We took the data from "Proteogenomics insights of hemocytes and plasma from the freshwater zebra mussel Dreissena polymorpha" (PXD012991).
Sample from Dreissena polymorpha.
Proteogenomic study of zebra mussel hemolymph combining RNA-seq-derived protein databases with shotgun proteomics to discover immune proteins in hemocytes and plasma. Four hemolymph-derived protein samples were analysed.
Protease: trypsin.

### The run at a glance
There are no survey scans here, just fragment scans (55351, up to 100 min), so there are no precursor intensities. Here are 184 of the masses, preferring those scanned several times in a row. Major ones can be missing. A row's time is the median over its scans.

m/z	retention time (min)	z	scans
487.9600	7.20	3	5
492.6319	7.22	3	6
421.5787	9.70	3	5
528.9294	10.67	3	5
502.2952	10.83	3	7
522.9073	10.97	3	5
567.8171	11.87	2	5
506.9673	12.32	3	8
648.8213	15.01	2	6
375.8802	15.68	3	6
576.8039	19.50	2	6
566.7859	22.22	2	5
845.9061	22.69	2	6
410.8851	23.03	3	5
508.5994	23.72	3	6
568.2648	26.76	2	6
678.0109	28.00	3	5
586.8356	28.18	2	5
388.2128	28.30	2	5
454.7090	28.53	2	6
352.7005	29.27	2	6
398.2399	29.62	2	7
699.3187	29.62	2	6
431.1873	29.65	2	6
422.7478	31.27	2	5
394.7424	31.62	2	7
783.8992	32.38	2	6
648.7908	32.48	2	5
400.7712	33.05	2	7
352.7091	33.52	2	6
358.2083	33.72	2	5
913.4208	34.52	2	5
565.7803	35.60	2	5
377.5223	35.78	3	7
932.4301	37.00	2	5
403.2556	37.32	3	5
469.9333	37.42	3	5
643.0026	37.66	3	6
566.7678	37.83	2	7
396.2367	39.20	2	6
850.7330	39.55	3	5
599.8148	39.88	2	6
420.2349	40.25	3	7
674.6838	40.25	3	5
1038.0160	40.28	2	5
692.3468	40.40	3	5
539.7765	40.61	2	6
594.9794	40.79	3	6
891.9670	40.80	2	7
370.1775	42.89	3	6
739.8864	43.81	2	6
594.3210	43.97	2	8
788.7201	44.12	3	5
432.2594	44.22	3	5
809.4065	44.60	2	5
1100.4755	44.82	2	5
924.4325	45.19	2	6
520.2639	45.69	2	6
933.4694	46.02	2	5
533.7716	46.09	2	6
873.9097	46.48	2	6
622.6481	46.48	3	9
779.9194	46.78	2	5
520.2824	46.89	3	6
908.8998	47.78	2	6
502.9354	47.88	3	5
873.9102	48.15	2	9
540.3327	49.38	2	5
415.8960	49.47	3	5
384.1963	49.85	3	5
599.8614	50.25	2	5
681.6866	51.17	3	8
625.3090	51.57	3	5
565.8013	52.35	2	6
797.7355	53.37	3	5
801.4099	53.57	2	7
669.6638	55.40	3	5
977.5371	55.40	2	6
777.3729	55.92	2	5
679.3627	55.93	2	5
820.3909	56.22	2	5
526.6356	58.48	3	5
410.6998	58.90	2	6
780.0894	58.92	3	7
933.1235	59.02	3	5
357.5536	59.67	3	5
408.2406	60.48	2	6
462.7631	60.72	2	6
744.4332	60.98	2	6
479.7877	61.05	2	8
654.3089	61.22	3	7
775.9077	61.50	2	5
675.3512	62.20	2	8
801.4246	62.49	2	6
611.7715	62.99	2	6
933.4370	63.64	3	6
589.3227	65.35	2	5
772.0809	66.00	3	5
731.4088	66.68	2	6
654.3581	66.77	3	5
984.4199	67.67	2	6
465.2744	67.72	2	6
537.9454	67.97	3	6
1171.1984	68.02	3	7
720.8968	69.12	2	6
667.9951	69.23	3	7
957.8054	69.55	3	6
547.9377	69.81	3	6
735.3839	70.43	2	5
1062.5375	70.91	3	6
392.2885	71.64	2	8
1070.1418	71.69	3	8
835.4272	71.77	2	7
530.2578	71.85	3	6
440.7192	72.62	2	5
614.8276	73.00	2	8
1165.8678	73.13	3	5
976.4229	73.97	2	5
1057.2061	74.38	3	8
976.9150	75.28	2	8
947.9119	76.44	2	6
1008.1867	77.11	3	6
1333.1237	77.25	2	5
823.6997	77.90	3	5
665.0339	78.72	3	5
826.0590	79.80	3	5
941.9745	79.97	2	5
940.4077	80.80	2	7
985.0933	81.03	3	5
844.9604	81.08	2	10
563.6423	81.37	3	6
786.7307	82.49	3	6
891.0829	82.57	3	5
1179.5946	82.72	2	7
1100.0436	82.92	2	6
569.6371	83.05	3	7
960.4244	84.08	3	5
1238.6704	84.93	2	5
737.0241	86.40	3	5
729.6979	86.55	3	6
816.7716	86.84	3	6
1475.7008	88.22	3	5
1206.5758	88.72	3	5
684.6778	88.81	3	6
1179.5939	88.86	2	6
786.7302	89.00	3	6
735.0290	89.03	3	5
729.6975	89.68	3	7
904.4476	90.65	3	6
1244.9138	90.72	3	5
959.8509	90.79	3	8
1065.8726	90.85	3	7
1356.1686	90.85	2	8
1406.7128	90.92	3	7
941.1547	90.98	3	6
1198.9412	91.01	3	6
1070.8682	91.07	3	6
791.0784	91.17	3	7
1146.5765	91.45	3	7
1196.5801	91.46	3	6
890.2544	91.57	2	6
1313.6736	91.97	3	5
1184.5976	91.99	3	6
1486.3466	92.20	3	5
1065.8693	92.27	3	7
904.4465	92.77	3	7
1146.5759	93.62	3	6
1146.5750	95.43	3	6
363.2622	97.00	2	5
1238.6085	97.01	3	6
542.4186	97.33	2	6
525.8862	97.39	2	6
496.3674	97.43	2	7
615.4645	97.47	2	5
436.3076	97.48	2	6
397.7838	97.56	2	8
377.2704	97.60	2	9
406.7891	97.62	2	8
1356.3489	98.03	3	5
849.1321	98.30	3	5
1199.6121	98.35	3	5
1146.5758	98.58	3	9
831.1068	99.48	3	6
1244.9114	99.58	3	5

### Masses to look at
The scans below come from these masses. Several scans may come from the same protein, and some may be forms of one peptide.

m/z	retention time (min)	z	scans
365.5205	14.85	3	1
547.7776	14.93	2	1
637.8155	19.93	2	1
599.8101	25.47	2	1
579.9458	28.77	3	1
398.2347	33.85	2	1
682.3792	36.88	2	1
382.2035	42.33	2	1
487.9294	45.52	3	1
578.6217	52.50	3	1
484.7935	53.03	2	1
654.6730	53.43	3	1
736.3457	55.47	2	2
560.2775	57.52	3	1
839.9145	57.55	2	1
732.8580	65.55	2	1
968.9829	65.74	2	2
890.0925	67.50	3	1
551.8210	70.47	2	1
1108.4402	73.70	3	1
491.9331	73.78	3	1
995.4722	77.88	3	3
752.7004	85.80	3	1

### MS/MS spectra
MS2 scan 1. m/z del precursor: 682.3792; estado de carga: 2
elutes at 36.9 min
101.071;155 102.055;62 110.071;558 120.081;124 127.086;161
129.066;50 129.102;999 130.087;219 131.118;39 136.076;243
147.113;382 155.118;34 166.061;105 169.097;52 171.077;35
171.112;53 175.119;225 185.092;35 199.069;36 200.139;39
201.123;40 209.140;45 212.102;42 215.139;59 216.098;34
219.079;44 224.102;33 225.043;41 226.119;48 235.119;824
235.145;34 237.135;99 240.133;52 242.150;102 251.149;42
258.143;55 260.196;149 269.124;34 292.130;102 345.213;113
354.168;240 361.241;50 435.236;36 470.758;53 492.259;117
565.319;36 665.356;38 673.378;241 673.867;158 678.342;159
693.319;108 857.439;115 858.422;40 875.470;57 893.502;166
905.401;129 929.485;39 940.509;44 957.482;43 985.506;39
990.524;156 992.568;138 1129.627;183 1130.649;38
Peak assignments: 101.071 Q immonium, 110.071 H immonium, 120.081 F immonium, 129.102 y1-H2O, 130.087 y1-NH3, 147.113 y1, 171.112 internal-GL, 209.140 internal-HV-CO, 215.139 internal-TL, 235.119 b2, 237.135 internal-HV, 240.133 internal-SGL-H2O, 242.150 internal-LQ, 258.143 internal-SGL, 260.196 y2, 292.130 internal-FSG, 354.168 b3-H2O, 361.241 y3, 565.319 y10²⁺, 673.378 parent-H2O²⁺, 673.867 parent-NH3²⁺, 857.439 b8-H2O, 893.502 y8, 985.506 b9-H2O, 992.568 y9, 1129.627 y10
Possible peptides:
- HPHVFSGLQTLK [0.99]
Source protein: Uncharacterized protein (DPMN_170849, A0A9D4DXV9)

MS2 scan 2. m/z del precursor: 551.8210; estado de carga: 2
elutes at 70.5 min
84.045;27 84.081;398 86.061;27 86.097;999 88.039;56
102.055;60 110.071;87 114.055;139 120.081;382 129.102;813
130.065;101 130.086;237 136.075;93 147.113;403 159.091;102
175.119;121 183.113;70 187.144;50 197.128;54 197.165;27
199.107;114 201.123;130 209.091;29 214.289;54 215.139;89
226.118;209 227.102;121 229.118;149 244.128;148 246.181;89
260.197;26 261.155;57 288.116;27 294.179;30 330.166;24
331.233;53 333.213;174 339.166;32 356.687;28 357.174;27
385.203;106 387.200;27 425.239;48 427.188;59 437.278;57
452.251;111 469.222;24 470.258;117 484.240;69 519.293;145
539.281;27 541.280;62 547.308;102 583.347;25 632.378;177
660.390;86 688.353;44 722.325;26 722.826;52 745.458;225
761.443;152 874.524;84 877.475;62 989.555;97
Peak assignments: 84.081 K-NH3 immonium, 86.097 L/I immonium, 88.039 D immonium, 129.102 y1-H2O, 130.086 y1-NH3, 147.113 y1, 201.123 a2, 229.118 b2, 260.197 y2, 288.116 internal-TDA, 330.166 internal-DIT, 331.233 y3, 425.239 b4-H2O, 547.308 y5, 660.390 y6, 761.443 y7, 874.524 y8, 989.555 y9
Possible peptides:
- IDITITDALK [0.99]
Source protein: threonine--tRNA ligase (DPMN_048285, A0A9D4DAY6)

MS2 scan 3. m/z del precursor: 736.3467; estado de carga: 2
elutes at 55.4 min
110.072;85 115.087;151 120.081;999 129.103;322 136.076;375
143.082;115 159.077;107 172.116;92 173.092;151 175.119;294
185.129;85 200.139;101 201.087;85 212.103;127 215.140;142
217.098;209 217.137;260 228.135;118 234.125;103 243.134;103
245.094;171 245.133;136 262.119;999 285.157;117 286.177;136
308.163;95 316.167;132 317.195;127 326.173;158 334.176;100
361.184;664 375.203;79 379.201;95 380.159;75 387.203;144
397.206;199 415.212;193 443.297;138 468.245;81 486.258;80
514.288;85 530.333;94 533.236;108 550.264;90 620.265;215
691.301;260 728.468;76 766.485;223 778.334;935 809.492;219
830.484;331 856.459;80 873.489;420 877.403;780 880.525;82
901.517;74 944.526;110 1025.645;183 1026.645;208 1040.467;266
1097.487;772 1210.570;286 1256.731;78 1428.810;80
Peak assignments: 120.081 F immonium, 136.076 Y immonium, 159.077 internal-SA, 175.119 y1, 200.139 internal-NL-CO, 228.135 internal-NL, 234.125 a2, 245.094 b2-NH3, 262.119 b2, 285.157 internal-NLG, 334.176 internal-LGY, 361.184 y3, 375.203 b3, 533.236 y5, 620.265 y6, 691.301 y7, 778.334 y8, 877.403 y9, 1040.467 y10, 1097.487 y11, 1210.570 y12
Possible peptides:
- FNLGYVSASGDGER [0.99]
Source protein: threonine--tRNA ligase (DPMN_048285, A0A9D4DAY6)

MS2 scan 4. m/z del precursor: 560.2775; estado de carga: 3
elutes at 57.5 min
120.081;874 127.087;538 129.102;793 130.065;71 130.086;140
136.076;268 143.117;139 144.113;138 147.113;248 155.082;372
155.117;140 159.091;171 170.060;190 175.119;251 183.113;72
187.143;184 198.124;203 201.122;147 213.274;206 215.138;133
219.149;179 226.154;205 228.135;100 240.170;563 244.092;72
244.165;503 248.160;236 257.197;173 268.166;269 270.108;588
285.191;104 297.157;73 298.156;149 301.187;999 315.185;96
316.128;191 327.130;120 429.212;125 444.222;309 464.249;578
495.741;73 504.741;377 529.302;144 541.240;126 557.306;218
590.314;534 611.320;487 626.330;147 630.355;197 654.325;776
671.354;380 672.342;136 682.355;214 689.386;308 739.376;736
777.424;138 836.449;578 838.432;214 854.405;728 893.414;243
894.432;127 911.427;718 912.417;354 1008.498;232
Peak assignments: 120.081 F immonium, 127.087 internal-PG-CO, 129.102 y1-H2O, 130.086 y1-NH3, 136.076 Y immonium, 147.113 y1, 155.082 internal-PG, 159.091 W immonium, 226.154 y2-H2O, 228.135 internal-LN, 244.092 internal-DGA, 244.165 y2, 270.108 internal-PGD, 298.156 b2-NH3, 301.187 y3, 315.185 b2, 316.128 internal-WE, 327.130 internal-PGDG, 429.212 internal-WEL, 444.222 b3, 464.249 y4, 495.741 y10-H2O²⁺, 504.741 y10²⁺, 557.306 b4, 611.320 y5, 654.325 b5-NH3, 671.354 b5, 682.355 y6, 739.376 y7, 854.405 y8, 893.414 y9-H2O, 911.427 y9
Possible peptides:
- KWELNPGDGAFYGPK [0.99]
Source protein: threonine--tRNA ligase (DPMN_048285, A0A9D4DAY6)

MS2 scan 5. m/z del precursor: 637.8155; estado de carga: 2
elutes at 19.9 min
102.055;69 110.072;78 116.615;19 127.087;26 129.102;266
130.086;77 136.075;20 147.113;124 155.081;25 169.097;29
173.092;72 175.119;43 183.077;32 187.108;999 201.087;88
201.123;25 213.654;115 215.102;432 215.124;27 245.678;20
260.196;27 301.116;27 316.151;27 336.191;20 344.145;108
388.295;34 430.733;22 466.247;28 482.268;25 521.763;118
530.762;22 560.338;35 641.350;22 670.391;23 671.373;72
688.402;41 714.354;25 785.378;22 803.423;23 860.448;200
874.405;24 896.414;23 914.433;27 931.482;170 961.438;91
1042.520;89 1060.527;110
Peak assignments: 102.055 E immonium, 129.102 y1-H2O, 130.086 y1-NH3, 147.113 y1, 173.092 internal-EA-CO, 183.077 internal-EA-H2O, 187.108 a2, 201.087 internal-EA, 215.102 b2, 260.196 y2, 301.116 internal-GDQ, 316.151 a3, 336.191 y6-NH3²⁺, 344.145 b3, 388.295 y3, 430.733 y8²⁺, 466.247 y9²⁺, 521.763 y10-H2O²⁺, 530.762 y10²⁺, 560.338 y5, 670.391 y6-H2O, 671.373 y6-NH3, 688.402 y6, 803.423 y7, 860.448 y8, 931.482 y9, 1042.520 y10-H2O, 1060.527 y10
Possible peptides:
- DVEAGDQGDKLK [0.99]
Source protein: threonine--tRNA ligase (DPMN_048285, A0A9D4DAY6)

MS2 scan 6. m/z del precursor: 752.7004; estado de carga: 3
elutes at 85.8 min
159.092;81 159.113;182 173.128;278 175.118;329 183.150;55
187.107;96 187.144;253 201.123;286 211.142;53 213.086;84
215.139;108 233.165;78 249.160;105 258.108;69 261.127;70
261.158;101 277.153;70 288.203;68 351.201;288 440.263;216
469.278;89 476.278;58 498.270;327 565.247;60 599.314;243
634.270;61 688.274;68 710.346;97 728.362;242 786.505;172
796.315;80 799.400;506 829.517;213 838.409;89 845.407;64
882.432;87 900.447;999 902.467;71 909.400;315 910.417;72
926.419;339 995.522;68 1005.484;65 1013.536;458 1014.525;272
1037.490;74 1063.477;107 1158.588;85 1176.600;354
Peak assignments: no assignments
Possible peptides: no confident match

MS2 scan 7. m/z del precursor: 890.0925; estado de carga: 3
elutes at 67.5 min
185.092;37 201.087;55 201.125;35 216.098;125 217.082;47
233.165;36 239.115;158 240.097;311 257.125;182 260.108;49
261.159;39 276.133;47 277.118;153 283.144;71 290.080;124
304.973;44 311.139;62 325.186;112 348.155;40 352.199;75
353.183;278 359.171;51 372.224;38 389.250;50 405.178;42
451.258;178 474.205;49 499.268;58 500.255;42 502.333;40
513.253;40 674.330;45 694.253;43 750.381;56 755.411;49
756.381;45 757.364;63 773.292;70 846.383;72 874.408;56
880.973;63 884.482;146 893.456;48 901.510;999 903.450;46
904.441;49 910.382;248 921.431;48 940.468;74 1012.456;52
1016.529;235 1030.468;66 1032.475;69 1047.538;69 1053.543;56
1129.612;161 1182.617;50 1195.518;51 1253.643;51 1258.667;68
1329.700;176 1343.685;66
Peak assignments: 185.092 internal-PS, 201.087 internal-EA, 216.098 internal-NT, 233.165 internal-IF-CO, 239.115 b2-H2O, 240.097 b2-NH3, 257.125 b2, 261.159 internal-IF, 276.133 internal-AGF, 277.118 internal-FE, 290.080 internal-EC(+57.02), 348.155 internal-FEA, 352.199 b3-H2O, 353.183 b3-NH3, 372.224 y3-NH3, 389.250 y3, 405.178 internal-FEAG, 451.258 y8²⁺, 499.268 b4-H2O, 500.255 b4-NH3, 502.333 y4, 874.408 y15²⁺, 884.482 y8-NH3, 893.456 a8, 901.510 y8, 921.431 b8, 1016.529 y9, 1032.475 b9-H2O, 1129.612 y10, 1258.667 y11, 1329.700 y12
Possible peptides:
- QQIFEAGFEC(+57.02)EAELDPSNTLNKK [0.90]
Source protein: threonine--tRNA ligase (DPMN_048285, A0A9D4DAY6)

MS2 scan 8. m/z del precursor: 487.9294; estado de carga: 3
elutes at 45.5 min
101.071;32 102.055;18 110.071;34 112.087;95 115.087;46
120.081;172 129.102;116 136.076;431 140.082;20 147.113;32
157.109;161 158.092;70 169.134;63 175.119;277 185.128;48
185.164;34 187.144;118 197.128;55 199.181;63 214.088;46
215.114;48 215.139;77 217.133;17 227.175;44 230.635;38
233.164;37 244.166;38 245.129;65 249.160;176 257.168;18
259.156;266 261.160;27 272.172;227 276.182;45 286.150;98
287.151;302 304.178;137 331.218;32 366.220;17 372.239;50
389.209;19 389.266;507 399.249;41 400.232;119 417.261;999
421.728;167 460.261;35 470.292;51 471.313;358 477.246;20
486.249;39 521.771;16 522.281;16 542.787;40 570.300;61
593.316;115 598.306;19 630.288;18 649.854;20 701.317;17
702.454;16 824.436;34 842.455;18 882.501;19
Peak assignments: 102.055 E immonium, 112.087 R-NH3 immonium, 136.076 Y immonium, 157.109 y1-H2O, 158.092 y1-NH3, 175.119 y1, 230.635 y3²⁺, 249.160 a2, 331.218 y2, 421.728 y7²⁺, 460.261 y3, 477.246 y8-H2O²⁺, 486.249 y8²⁺, 542.787 y9²⁺, 593.316 y10²⁺, 649.854 y11²⁺, 824.436 y7-H2O, 842.455 y7
Possible peptides:
- YLTLEPVADERR [0.99]
Source protein: FF domain-containing protein (DPMN_169314, A0A9D4J0F5)

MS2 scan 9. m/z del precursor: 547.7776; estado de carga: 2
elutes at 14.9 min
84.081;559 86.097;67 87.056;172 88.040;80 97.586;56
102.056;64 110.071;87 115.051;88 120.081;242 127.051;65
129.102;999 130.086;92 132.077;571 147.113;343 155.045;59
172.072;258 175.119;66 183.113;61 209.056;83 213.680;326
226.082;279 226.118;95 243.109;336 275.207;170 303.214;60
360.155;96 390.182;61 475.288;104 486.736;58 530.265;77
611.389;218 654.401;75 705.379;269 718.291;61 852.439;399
Peak assignments: 84.081 K-NH3 immonium, 87.056 a1, 102.056 E immonium, 120.081 F immonium, 129.102 y1-H2O, 130.086 y1-NH3, 147.113 y1, 226.082 b2-NH3, 243.109 b2, 275.207 y2, 390.182 b3, 475.288 y4, 705.379 y6, 852.439 y7
Possible peptides:
- NQFTEAEKK [0.99]
Source protein: Glucosidase 2 subunit beta (DPMN_056755, A0A9D4CV50)

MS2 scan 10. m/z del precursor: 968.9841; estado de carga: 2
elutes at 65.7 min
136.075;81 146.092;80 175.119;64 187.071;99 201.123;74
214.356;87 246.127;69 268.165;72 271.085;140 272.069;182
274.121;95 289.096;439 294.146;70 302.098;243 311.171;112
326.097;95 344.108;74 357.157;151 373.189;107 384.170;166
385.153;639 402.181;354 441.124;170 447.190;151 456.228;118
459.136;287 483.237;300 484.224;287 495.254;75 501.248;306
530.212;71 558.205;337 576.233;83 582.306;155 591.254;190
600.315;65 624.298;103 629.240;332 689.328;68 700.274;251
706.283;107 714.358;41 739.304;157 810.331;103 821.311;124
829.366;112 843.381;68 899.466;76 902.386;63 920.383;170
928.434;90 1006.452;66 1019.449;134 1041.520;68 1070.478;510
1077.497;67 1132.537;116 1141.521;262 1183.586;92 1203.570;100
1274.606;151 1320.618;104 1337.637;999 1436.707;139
Peak assignments: 136.075 Y immonium, 246.127 internal-C(+57.02)I-CO, 268.165 internal-PVA, 271.085 b2-H2O, 272.069 b2-NH3, 274.121 internal-C(+57.02)I, 289.096 b2, 373.189 internal-C(+57.02)IV, 384.170 b3-H2O, 385.153 b3-NH3, 402.181 b3, 447.190 internal-PAYD, 483.237 b4-H2O, 484.224 b4-NH3, 495.254 y4, 501.248 b4, 576.233 internal-PAYDE, 582.306 b5-H2O, 600.315 b5, 624.298 y5, 902.386 y7, 1070.478 y9, 1141.521 y10, 1320.618 y12-NH3, 1337.637 y12, 1436.707 y13
Possible peptides:
- QC(+57.02)IVVPVAPAYDEYANK [0.90]
Source protein: threonine--tRNA ligase (DPMN_048285, A0A9D4DAY6)

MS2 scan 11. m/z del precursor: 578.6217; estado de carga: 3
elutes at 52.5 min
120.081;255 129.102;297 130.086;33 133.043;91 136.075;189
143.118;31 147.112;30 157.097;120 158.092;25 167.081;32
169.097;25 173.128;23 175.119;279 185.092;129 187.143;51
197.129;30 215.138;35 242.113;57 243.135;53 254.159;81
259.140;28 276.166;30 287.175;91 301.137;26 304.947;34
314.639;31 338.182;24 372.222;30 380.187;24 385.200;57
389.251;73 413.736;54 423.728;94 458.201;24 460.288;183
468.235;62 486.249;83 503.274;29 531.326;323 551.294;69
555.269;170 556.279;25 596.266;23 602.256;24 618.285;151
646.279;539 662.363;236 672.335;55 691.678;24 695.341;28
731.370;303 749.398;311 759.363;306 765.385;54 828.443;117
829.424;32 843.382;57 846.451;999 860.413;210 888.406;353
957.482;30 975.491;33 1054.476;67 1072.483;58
Peak assignments: 133.043 C(cam) immonium, 157.097 internal-PS-CO, 158.092 y1-NH3, 167.081 internal-PS-H2O, 175.119 y1, 185.092 internal-PS, 187.143 internal-LT-CO, 197.129 internal-LT-H2O, 215.138 internal-LT, 243.135 internal-IE, 254.159 b2, 259.140 y2-NH3, 276.166 y2, 314.639 b5-H2O²⁺, 372.222 y3-NH3, 380.187 b6²⁺, 385.200 b3, 389.251 y3, 423.728 y8²⁺, 460.288 y4, 468.235 b4-H2O, 486.249 b4, 531.326 y5, 618.285 a5, 646.279 b5, 662.363 y6, 731.370 a6, 749.398 y7, 759.363 b6, 828.443 y8-H2O, 829.424 y8-NH3, 846.451 y8, 860.413 a7, 888.406 b7, 957.482 y9-H2O, 975.491 y9, 1054.476 b9-H2O, 1072.483 b9
Possible peptides:
- RPMTC(+57.02)IEPSMAALTR [0.99]
Source protein: Uncharacterized protein (DPMN_027131, A0A9D4LUP3)

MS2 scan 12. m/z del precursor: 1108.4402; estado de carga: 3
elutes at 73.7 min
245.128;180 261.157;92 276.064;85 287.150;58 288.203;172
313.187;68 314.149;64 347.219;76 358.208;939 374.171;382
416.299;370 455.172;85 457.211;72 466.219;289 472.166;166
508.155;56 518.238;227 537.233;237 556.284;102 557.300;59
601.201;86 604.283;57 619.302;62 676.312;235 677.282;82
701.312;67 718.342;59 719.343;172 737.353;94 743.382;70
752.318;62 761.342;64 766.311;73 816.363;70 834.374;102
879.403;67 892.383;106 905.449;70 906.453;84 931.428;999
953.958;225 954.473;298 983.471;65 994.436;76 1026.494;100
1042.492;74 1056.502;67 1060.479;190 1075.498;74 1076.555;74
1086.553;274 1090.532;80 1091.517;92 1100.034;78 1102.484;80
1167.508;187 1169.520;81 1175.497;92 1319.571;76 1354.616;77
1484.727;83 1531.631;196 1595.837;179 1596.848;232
Peak assignments: 245.128 internal-PF, 261.157 y3, 276.064 internal-C(+57.02)D, 358.208 y4, 374.171 internal-PFE, 457.211 y10-H2O²⁺, 466.219 y10²⁺, 472.166 internal-PDGSD, 518.238 y5, 537.233 internal-PFEY, 556.284 b5-H2O, 676.312 y7, 719.343 b6-H2O, 737.353 b6, 766.311 y16²⁺, 816.363 y9-H2O, 834.374 y9, 931.428 y10, 1060.479 y11, 1175.497 y12, 1319.571 y14, 1531.631 y16
Possible peptides:
- SLPFEYINDDYC(+57.02)DC(+57.02)PDGSDEPGTSAC(+57.02)PGGK [0.90]
Source protein: Glucosidase 2 subunit beta (DPMN_056755, A0A9D4CV50)

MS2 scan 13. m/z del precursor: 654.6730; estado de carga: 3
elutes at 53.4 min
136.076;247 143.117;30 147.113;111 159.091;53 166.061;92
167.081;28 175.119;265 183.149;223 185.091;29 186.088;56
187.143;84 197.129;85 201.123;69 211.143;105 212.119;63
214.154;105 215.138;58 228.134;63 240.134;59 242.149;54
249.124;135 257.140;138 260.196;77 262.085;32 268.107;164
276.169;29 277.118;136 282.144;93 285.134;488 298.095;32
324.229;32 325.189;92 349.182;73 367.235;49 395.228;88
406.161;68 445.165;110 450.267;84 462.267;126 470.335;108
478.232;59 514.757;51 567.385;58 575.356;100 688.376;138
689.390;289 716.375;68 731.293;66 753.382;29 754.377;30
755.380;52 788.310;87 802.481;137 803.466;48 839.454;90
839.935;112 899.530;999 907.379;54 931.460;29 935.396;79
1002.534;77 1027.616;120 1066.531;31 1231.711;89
Peak assignments: 175.119 y1, 183.149 internal-PL-CO, 186.088 internal-NA, 201.123 internal-LS, 211.143 internal-PL, 228.134 internal-LN, 257.140 a2, 262.085 internal-C(+57.02)T, 276.169 internal-FK, 285.134 b2, 298.095 internal-HC(+57.02), 325.189 internal-PLN, 349.182 y3, 445.165 b3, 450.267 y8²⁺, 462.267 y4, 575.356 y5, 689.390 y6, 731.293 b6, 788.310 b7, 802.481 y7, 839.454 y15²⁺, 899.530 y8, 935.396 b8, 1027.616 y9, 1231.711 y11
Possible peptides:
- FHC(+57.02)TNAGFKPLNILSSR [0.99]
Source protein: Glucosidase 2 subunit beta (DPMN_056755, A0A9D4CV50)

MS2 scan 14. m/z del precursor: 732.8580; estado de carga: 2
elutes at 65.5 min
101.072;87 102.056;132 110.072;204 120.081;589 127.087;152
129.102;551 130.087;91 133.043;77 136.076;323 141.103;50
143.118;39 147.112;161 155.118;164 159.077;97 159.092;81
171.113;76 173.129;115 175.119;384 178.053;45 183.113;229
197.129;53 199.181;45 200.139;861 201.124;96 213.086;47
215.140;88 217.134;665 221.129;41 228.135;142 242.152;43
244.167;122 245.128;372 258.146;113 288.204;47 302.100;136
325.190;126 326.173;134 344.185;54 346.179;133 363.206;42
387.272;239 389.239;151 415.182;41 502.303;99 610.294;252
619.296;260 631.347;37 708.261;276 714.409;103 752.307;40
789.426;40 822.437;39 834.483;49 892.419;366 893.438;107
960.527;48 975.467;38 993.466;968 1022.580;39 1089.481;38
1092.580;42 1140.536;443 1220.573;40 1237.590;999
Peak assignments: 102.056 E immonium, 120.081 F immonium, 133.043 C(cam) immonium, 175.119 y1, 200.139 a2, 217.134 internal-PF-CO, 228.135 b2, 245.128 internal-PF, 288.204 y2, 325.190 b3, 346.179 internal-PFT, 387.272 y3, 502.303 y4, 610.294 y10-H2O²⁺, 619.296 y10²⁺, 631.347 y5, 892.419 y7, 975.467 y8-H2O, 993.466 y8, 1140.536 y9, 1220.573 y10-NH3, 1237.590 y10
Possible peptides:
- NLPFTC(+57.02)TEDVIR [0.99]
Source protein: RRM domain-containing protein (DPMN_011217, A0A9D4N3M8)

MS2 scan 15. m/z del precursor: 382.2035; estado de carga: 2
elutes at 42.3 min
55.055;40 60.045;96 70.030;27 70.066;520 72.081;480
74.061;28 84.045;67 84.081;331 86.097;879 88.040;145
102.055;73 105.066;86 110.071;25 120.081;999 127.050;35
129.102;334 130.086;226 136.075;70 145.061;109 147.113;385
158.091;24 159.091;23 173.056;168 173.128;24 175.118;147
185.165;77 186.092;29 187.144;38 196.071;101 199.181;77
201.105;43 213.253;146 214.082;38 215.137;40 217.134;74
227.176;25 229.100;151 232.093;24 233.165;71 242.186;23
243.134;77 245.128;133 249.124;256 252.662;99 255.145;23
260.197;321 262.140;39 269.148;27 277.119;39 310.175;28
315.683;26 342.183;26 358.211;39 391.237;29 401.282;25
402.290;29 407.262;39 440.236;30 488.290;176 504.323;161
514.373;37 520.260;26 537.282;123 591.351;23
Peak assignments: 60.045 S immonium, 70.066 P immonium, 84.081 K-NH3 immonium, 86.097 L/I immonium, 88.040 a1, 120.081 F immonium, 129.102 y1-H2O, 130.086 y1-NH3, 145.061 a2, 147.113 y1, 173.056 b2, 217.134 internal-PF-CO, 232.093 a3, 242.186 y2-H2O, 245.128 internal-PF, 252.662 y4²⁺, 260.197 y2, 315.683 y6-H2O²⁺, 358.211 internal-PFL, 407.262 y3, 504.323 y4, 591.351 y5
Possible peptides:
- DGSPFLK [0.80]
Source protein: Protein kinase domain-containing protein (DPMN_131214, A0A9D4JY98), if the peptide is right

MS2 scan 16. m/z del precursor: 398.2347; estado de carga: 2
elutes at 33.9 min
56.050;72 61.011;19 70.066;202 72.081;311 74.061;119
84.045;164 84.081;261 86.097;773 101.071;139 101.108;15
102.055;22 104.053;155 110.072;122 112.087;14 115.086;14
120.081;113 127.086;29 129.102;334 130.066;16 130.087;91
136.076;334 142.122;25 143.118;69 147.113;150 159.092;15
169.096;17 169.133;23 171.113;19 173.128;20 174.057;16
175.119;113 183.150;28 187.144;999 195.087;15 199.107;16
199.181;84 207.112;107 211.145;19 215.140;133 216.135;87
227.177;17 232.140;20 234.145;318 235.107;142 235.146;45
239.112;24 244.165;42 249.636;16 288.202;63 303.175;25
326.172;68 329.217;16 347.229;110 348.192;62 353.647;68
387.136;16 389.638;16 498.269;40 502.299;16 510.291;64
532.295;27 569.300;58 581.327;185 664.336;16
Peak assignments: 74.061 a1, 84.081 K-NH3 immonium, 86.097 L/I immonium, 101.108 K immonium, 129.102 y1-H2O, 130.087 y1-NH3, 136.076 Y immonium, 147.113 y1, 187.144 a2, 207.112 internal-AY-CO, 215.140 b2, 216.135 y2-H2O, 234.145 y2, 235.107 internal-AY, 329.217 y3-H2O, 347.229 y3, 348.192 internal-LAY, 510.291 y4, 581.327 y5
Possible peptides:
- TLAYISK [0.99]
Source protein: NTR domain-containing protein (DPMN_187031, A0A9D4DN93)

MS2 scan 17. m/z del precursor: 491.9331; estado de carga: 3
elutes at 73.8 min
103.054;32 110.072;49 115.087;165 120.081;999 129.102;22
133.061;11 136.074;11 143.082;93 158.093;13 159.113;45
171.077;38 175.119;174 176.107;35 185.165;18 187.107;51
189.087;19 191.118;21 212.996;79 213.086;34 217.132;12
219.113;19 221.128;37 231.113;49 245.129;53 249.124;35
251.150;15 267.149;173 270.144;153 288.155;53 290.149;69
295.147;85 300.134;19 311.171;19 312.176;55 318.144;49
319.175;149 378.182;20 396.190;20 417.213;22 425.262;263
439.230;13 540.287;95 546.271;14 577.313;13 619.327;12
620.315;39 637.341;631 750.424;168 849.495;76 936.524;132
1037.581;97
Peak assignments: 110.072 H immonium, 115.087 a2, 120.081 F immonium, 143.082 b2, 158.093 y1-NH3, 159.113 internal-SV-CO, 171.077 internal-TS-H2O, 175.119 y1, 187.107 internal-SV, 189.087 internal-TS, 191.118 internal-AF-CO, 213.086 internal-PD, 219.113 internal-AF, 221.128 internal-FT-CO, 231.113 internal-FT-H2O, 249.124 internal-FT, 251.150 internal-LH, 270.144 internal-TSV-H2O, 288.155 internal-TSV, 290.149 b3, 295.147 y2-NH3, 312.176 y2, 319.175 y5²⁺, 378.182 internal-FFT-H2O, 396.190 internal-FFT, 425.262 y3, 540.287 y4, 619.327 y5-H2O, 620.315 y5-NH3, 637.341 y5, 750.424 y6, 849.495 y7, 936.524 y8, 1037.581 y9
Possible peptides:
- AAFFTSVLPDLHR [0.99]
Source protein: Uncharacterized protein (DPMN_099443, A0A9D4LFL3)

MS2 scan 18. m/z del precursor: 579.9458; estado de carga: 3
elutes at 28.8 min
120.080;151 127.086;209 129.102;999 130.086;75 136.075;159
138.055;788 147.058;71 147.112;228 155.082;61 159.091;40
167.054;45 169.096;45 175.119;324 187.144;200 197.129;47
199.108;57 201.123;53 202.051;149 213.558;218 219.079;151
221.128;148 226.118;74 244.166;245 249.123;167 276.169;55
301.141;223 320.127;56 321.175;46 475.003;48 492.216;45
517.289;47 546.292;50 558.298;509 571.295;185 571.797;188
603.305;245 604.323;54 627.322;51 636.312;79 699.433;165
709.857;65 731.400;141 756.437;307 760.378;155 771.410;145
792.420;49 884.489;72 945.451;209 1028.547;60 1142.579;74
Peak assignments: 120.080 F immonium, 129.102 y1-H2O, 130.086 y1-NH3, 147.112 y1, 155.082 b2-CH4SO, 219.079 b2, 244.166 y2, 320.127 b3, 571.797 y11²⁺, 627.322 y12-H2O²⁺, 636.312 y12²⁺, 709.857 y13²⁺, 756.437 y7, 760.378 y14²⁺, 884.489 y8, 1028.547 y10, 1142.579 y11
Possible peptides:
- AM(+15.99)TFENGSQGGERLPK [0.99]
Source protein: Uncharacterized protein (DPMN_027131, A0A9D4LUP3)

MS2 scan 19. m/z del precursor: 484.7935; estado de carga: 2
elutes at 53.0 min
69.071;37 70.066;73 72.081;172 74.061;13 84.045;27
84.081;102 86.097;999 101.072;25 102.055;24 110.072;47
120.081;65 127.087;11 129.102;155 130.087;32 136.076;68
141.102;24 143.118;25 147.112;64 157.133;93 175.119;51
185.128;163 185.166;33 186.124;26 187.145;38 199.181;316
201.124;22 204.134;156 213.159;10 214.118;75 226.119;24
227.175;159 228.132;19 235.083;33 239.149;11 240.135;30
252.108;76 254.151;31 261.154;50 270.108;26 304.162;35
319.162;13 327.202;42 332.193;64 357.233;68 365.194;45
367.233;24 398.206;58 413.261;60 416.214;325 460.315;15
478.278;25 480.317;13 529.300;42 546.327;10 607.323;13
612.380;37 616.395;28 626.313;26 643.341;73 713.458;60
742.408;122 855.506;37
Peak assignments: 70.066 P immonium, 72.081 V immonium, 84.081 K-NH3 immonium, 86.097 L/I immonium, 129.102 y1-H2O, 130.087 y1-NH3, 147.112 y1, 185.166 internal-LV-CO, 186.124 y2-H2O, 199.181 a2, 204.134 y2, 213.159 internal-LV, 214.118 internal-VN, 227.175 b2, 228.132 internal-NL, 270.108 internal-PDG, 319.162 y3, 327.202 internal-LVN, 398.206 y4-H2O, 416.214 y4, 529.300 y5, 626.313 y6-NH3, 643.341 y6, 742.408 y7
Possible peptides:
- ILVNLPDGK [0.99]
Source protein: Heat shock 70 kDa protein 12A (DPMN_014597, A0A9D4N9N1)

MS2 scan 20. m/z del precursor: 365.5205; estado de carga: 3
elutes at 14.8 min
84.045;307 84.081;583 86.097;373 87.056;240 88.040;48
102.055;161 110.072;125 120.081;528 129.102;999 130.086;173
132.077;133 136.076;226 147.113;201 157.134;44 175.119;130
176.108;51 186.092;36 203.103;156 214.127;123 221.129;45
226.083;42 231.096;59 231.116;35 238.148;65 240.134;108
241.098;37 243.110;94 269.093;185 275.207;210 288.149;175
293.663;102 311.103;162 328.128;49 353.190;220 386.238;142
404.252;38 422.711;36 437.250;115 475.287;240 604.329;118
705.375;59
Same neutral mass as scan 9, at another charge and at about the same time. Shared peaks include scan 9's b2, y1, y2, y4 and y6.
Peak assignments: 84.045 E-H2O immonium, 84.081 K-NH3 immonium, 87.056 a1, 102.055 E immonium, 120.081 F immonium, 129.102 y1-H2O, 130.086 y1-NH3, 147.113 y1, 226.083 b2-NH3, 238.148 y4²⁺, 243.110 b2, 275.207 y2, 293.663 y5-H2O²⁺, 353.190 y6²⁺, 386.238 y3-H2O, 404.252 y3, 475.287 y4, 604.329 y5, 705.375 y6
Possible peptides:
- NQFTEAEKK [0.99]
Source protein: Glucosidase 2 subunit beta (DPMN_056755, A0A9D4CV50)

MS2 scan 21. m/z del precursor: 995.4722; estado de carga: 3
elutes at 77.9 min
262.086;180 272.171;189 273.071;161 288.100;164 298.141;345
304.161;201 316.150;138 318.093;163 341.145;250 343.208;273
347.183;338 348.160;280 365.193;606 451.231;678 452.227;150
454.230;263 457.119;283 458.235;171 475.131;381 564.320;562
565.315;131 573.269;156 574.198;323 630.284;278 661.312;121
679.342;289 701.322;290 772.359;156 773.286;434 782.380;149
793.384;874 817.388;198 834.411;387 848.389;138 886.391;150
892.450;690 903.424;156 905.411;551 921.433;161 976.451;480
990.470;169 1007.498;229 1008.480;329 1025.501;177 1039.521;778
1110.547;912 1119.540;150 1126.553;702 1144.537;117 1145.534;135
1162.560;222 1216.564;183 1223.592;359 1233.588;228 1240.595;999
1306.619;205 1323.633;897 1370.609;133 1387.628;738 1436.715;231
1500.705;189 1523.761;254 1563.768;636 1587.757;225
Peak assignments: 304.161 y2, 630.284 y10-NH3²⁺, 817.388 y13-H2O²⁺, 903.424 b8-NH3, 1144.537 b10-H2O, 1145.534 b10-NH3, 1162.560 b10, 1216.564 b11-NH3, 1233.588 b11
Possible peptides:
- LEGSLEQYELAVSKC(+57.02)EAQMERIN(+0.98)ER as its M+1 isotope [0.25]
- LEGSLEQYELAVSKC(+57.02)EAQMERINER as its M+2 isotope [0.10]
The 1 Da shift has two readings: isotope or deamidation.
Source protein: RRM domain-containing protein (DPMN_011217, A0A9D4N3M8), if the peptide is right

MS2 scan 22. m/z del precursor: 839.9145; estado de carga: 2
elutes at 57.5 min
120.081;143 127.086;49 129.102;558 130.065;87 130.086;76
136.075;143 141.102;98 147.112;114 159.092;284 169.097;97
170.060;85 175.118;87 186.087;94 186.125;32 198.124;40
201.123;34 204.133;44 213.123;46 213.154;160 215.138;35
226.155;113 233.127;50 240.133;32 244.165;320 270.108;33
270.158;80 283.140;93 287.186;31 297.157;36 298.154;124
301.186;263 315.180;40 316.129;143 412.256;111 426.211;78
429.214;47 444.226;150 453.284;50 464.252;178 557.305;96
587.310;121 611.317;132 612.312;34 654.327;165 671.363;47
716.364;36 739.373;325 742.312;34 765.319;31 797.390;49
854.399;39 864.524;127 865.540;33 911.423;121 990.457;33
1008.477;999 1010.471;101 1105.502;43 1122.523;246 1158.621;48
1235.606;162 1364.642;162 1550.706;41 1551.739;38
Same neutral mass as scan 4, at another charge and at about the same time. The peaks in common include scan 4's y1, y2, y3, y4, y5, y7, y8 and y9.
Peak assignments: 120.081 F immonium, 129.102 y1-H2O, 130.086 y1-NH3, 136.075 Y immonium, 147.112 y1, 159.092 W immonium, 226.155 y2-H2O, 244.165 y2, 270.108 internal-PGD, 287.186 a2, 298.154 b2-NH3, 301.186 y3, 315.180 b2, 316.129 internal-WE, 426.211 b3-H2O, 429.214 internal-WEL, 444.226 b3, 464.252 y4, 557.305 b4, 611.317 y5, 654.327 b5-NH3, 739.373 y7, 854.399 y8, 911.423 y9, 990.457 y10-H2O, 1008.477 y10, 1105.502 y11-NH3, 1122.523 y11, 1235.606 y12, 1364.642 y13, 1550.706 y14
Possible peptides:
- KWELNPGDGAFYGPK [0.99]
Source protein: threonine--tRNA ligase (DPMN_048285, A0A9D4DAY6)

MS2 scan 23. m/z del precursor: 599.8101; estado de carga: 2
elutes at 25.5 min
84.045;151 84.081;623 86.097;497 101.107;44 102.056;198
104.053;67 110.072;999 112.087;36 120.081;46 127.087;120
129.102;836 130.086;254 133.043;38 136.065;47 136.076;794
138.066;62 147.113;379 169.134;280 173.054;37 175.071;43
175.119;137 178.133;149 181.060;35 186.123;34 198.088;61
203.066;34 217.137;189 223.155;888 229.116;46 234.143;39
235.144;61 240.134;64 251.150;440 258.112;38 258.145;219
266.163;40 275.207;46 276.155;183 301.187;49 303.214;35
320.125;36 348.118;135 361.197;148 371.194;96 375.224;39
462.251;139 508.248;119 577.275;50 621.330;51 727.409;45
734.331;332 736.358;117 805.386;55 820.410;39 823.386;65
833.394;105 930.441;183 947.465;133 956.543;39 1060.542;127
Peak assignments: 84.045 E-H2O immonium, 84.081 K-NH3 immonium, 86.097 L/I immonium, 101.107 K immonium, 102.056 E immonium, 110.072 H immonium, 129.102 y1-H2O, 130.086 y1-NH3, 147.113 y1, 175.071 internal-DS-CO, 203.066 internal-DS, 223.155 a2, 229.116 internal-ID, 251.150 b2, 258.145 y2-H2O, 276.155 y2, 361.197 b3-H2O, 375.224 y3, 462.251 y4, 508.248 b4, 577.275 y5, 621.330 b5, 736.358 b6, 805.386 b7-H2O, 823.386 b7, 930.441 y8-NH3, 947.465 y8, 1060.542 y9
Possible peptides:
- HIQEIDSVEK as its M+1 isotope [0.99]
Source protein: Protein kinase domain-containing protein (DPMN_131214, A0A9D4JY98)

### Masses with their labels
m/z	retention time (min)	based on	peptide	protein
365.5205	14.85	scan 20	NQFTEAEKK	Glucosidase 2 subunit beta (A0A9D4CV50)
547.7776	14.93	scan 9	NQFTEAEKK	Glucosidase 2 subunit beta (A0A9D4CV50)
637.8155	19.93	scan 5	DVEAGDQGDKLK	threonine--tRNA ligase (A0A9D4DAY6)
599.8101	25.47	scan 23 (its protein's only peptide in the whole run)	HIQEIDSVEK as its M+1 isotope	Protein kinase domain-containing protein (A0A9D4JY98) (rests on one peptide)
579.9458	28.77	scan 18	AM(+15.99)TFENGSQGGERLPK	Uncharacterized protein (A0A9D4LUP3)
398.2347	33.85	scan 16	TLAYISK	NTR domain-containing protein (A0A9D4DN93)
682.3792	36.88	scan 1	HPHVFSGLQTLK	Uncharacterized protein (A0A9D4DXV9)
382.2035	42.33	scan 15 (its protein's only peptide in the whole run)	DGSPFLK (uncertain)	Protein kinase domain-containing protein (A0A9D4JY98), if the peptide is right (rests on one peptide)
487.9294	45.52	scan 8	YLTLEPVADERR	FF domain-containing protein (A0A9D4J0F5)
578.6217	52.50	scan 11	RPMTC(+57.02)IEPSMAALTR	Uncharacterized protein (A0A9D4LUP3)
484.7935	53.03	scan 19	ILVNLPDGK	Heat shock 70 kDa protein 12A (A0A9D4N9N1)
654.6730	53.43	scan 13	FHC(+57.02)TNAGFKPLNILSSR	Glucosidase 2 subunit beta (A0A9D4CV50)
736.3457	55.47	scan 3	FNLGYVSASGDGER	threonine--tRNA ligase (A0A9D4DAY6)
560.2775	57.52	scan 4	KWELNPGDGAFYGPK	threonine--tRNA ligase (A0A9D4DAY6)
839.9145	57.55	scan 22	KWELNPGDGAFYGPK	threonine--tRNA ligase (A0A9D4DAY6)
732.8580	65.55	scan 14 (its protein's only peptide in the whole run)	NLPFTC(+57.02)TEDVIR	RRM domain-containing protein (A0A9D4N3M8) (rests on one peptide)
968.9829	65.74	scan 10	QC(+57.02)IVVPVAPAYDEYANK	threonine--tRNA ligase (A0A9D4DAY6)
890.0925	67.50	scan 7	QQIFEAGFEC(+57.02)EAELDPSNTLNKK	threonine--tRNA ligase (A0A9D4DAY6)
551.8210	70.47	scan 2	IDITITDALK	threonine--tRNA ligase (A0A9D4DAY6)
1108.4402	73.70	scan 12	SLPFEYINDDYC(+57.02)DC(+57.02)PDGSDEPGTSAC(+57.02)PGGK	Glucosidase 2 subunit beta (A0A9D4CV50)
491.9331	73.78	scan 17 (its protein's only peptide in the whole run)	AAFFTSVLPDLHR	Uncharacterized protein (A0A9D4LFL3) (rests on one peptide)
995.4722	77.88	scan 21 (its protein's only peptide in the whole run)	LEGSLEQYELAVSKC(+57.02)EAQMERIN(+0.98)ER as its M+1 isotope (only a guess)	RRM domain-containing protein (A0A9D4N3M8), if the peptide is right (rests on one peptide)
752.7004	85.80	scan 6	unknown	-

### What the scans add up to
- Scans 2, 3, 4, 5, 7, 10 and 22: 6 peptides of threonine--tRNA ligase (DPMN_048285, A0A9D4DAY6). These scans cover residues 12-23, 503-527, 545-558, 595-611 and 614-636 of its 703 residues.
- Scans 9, 12, 13 and 20: 3 peptides of Glucosidase 2 subunit beta (DPMN_056755, A0A9D4CV50). These scans cover residues 18-64 and 341-349 of its 491 residues.
- Scans 11 and 18: 2 peptides of Uncharacterized protein (DPMN_027131, A0A9D4LUP3). These scans cover residues 108-138 of its 253 residues.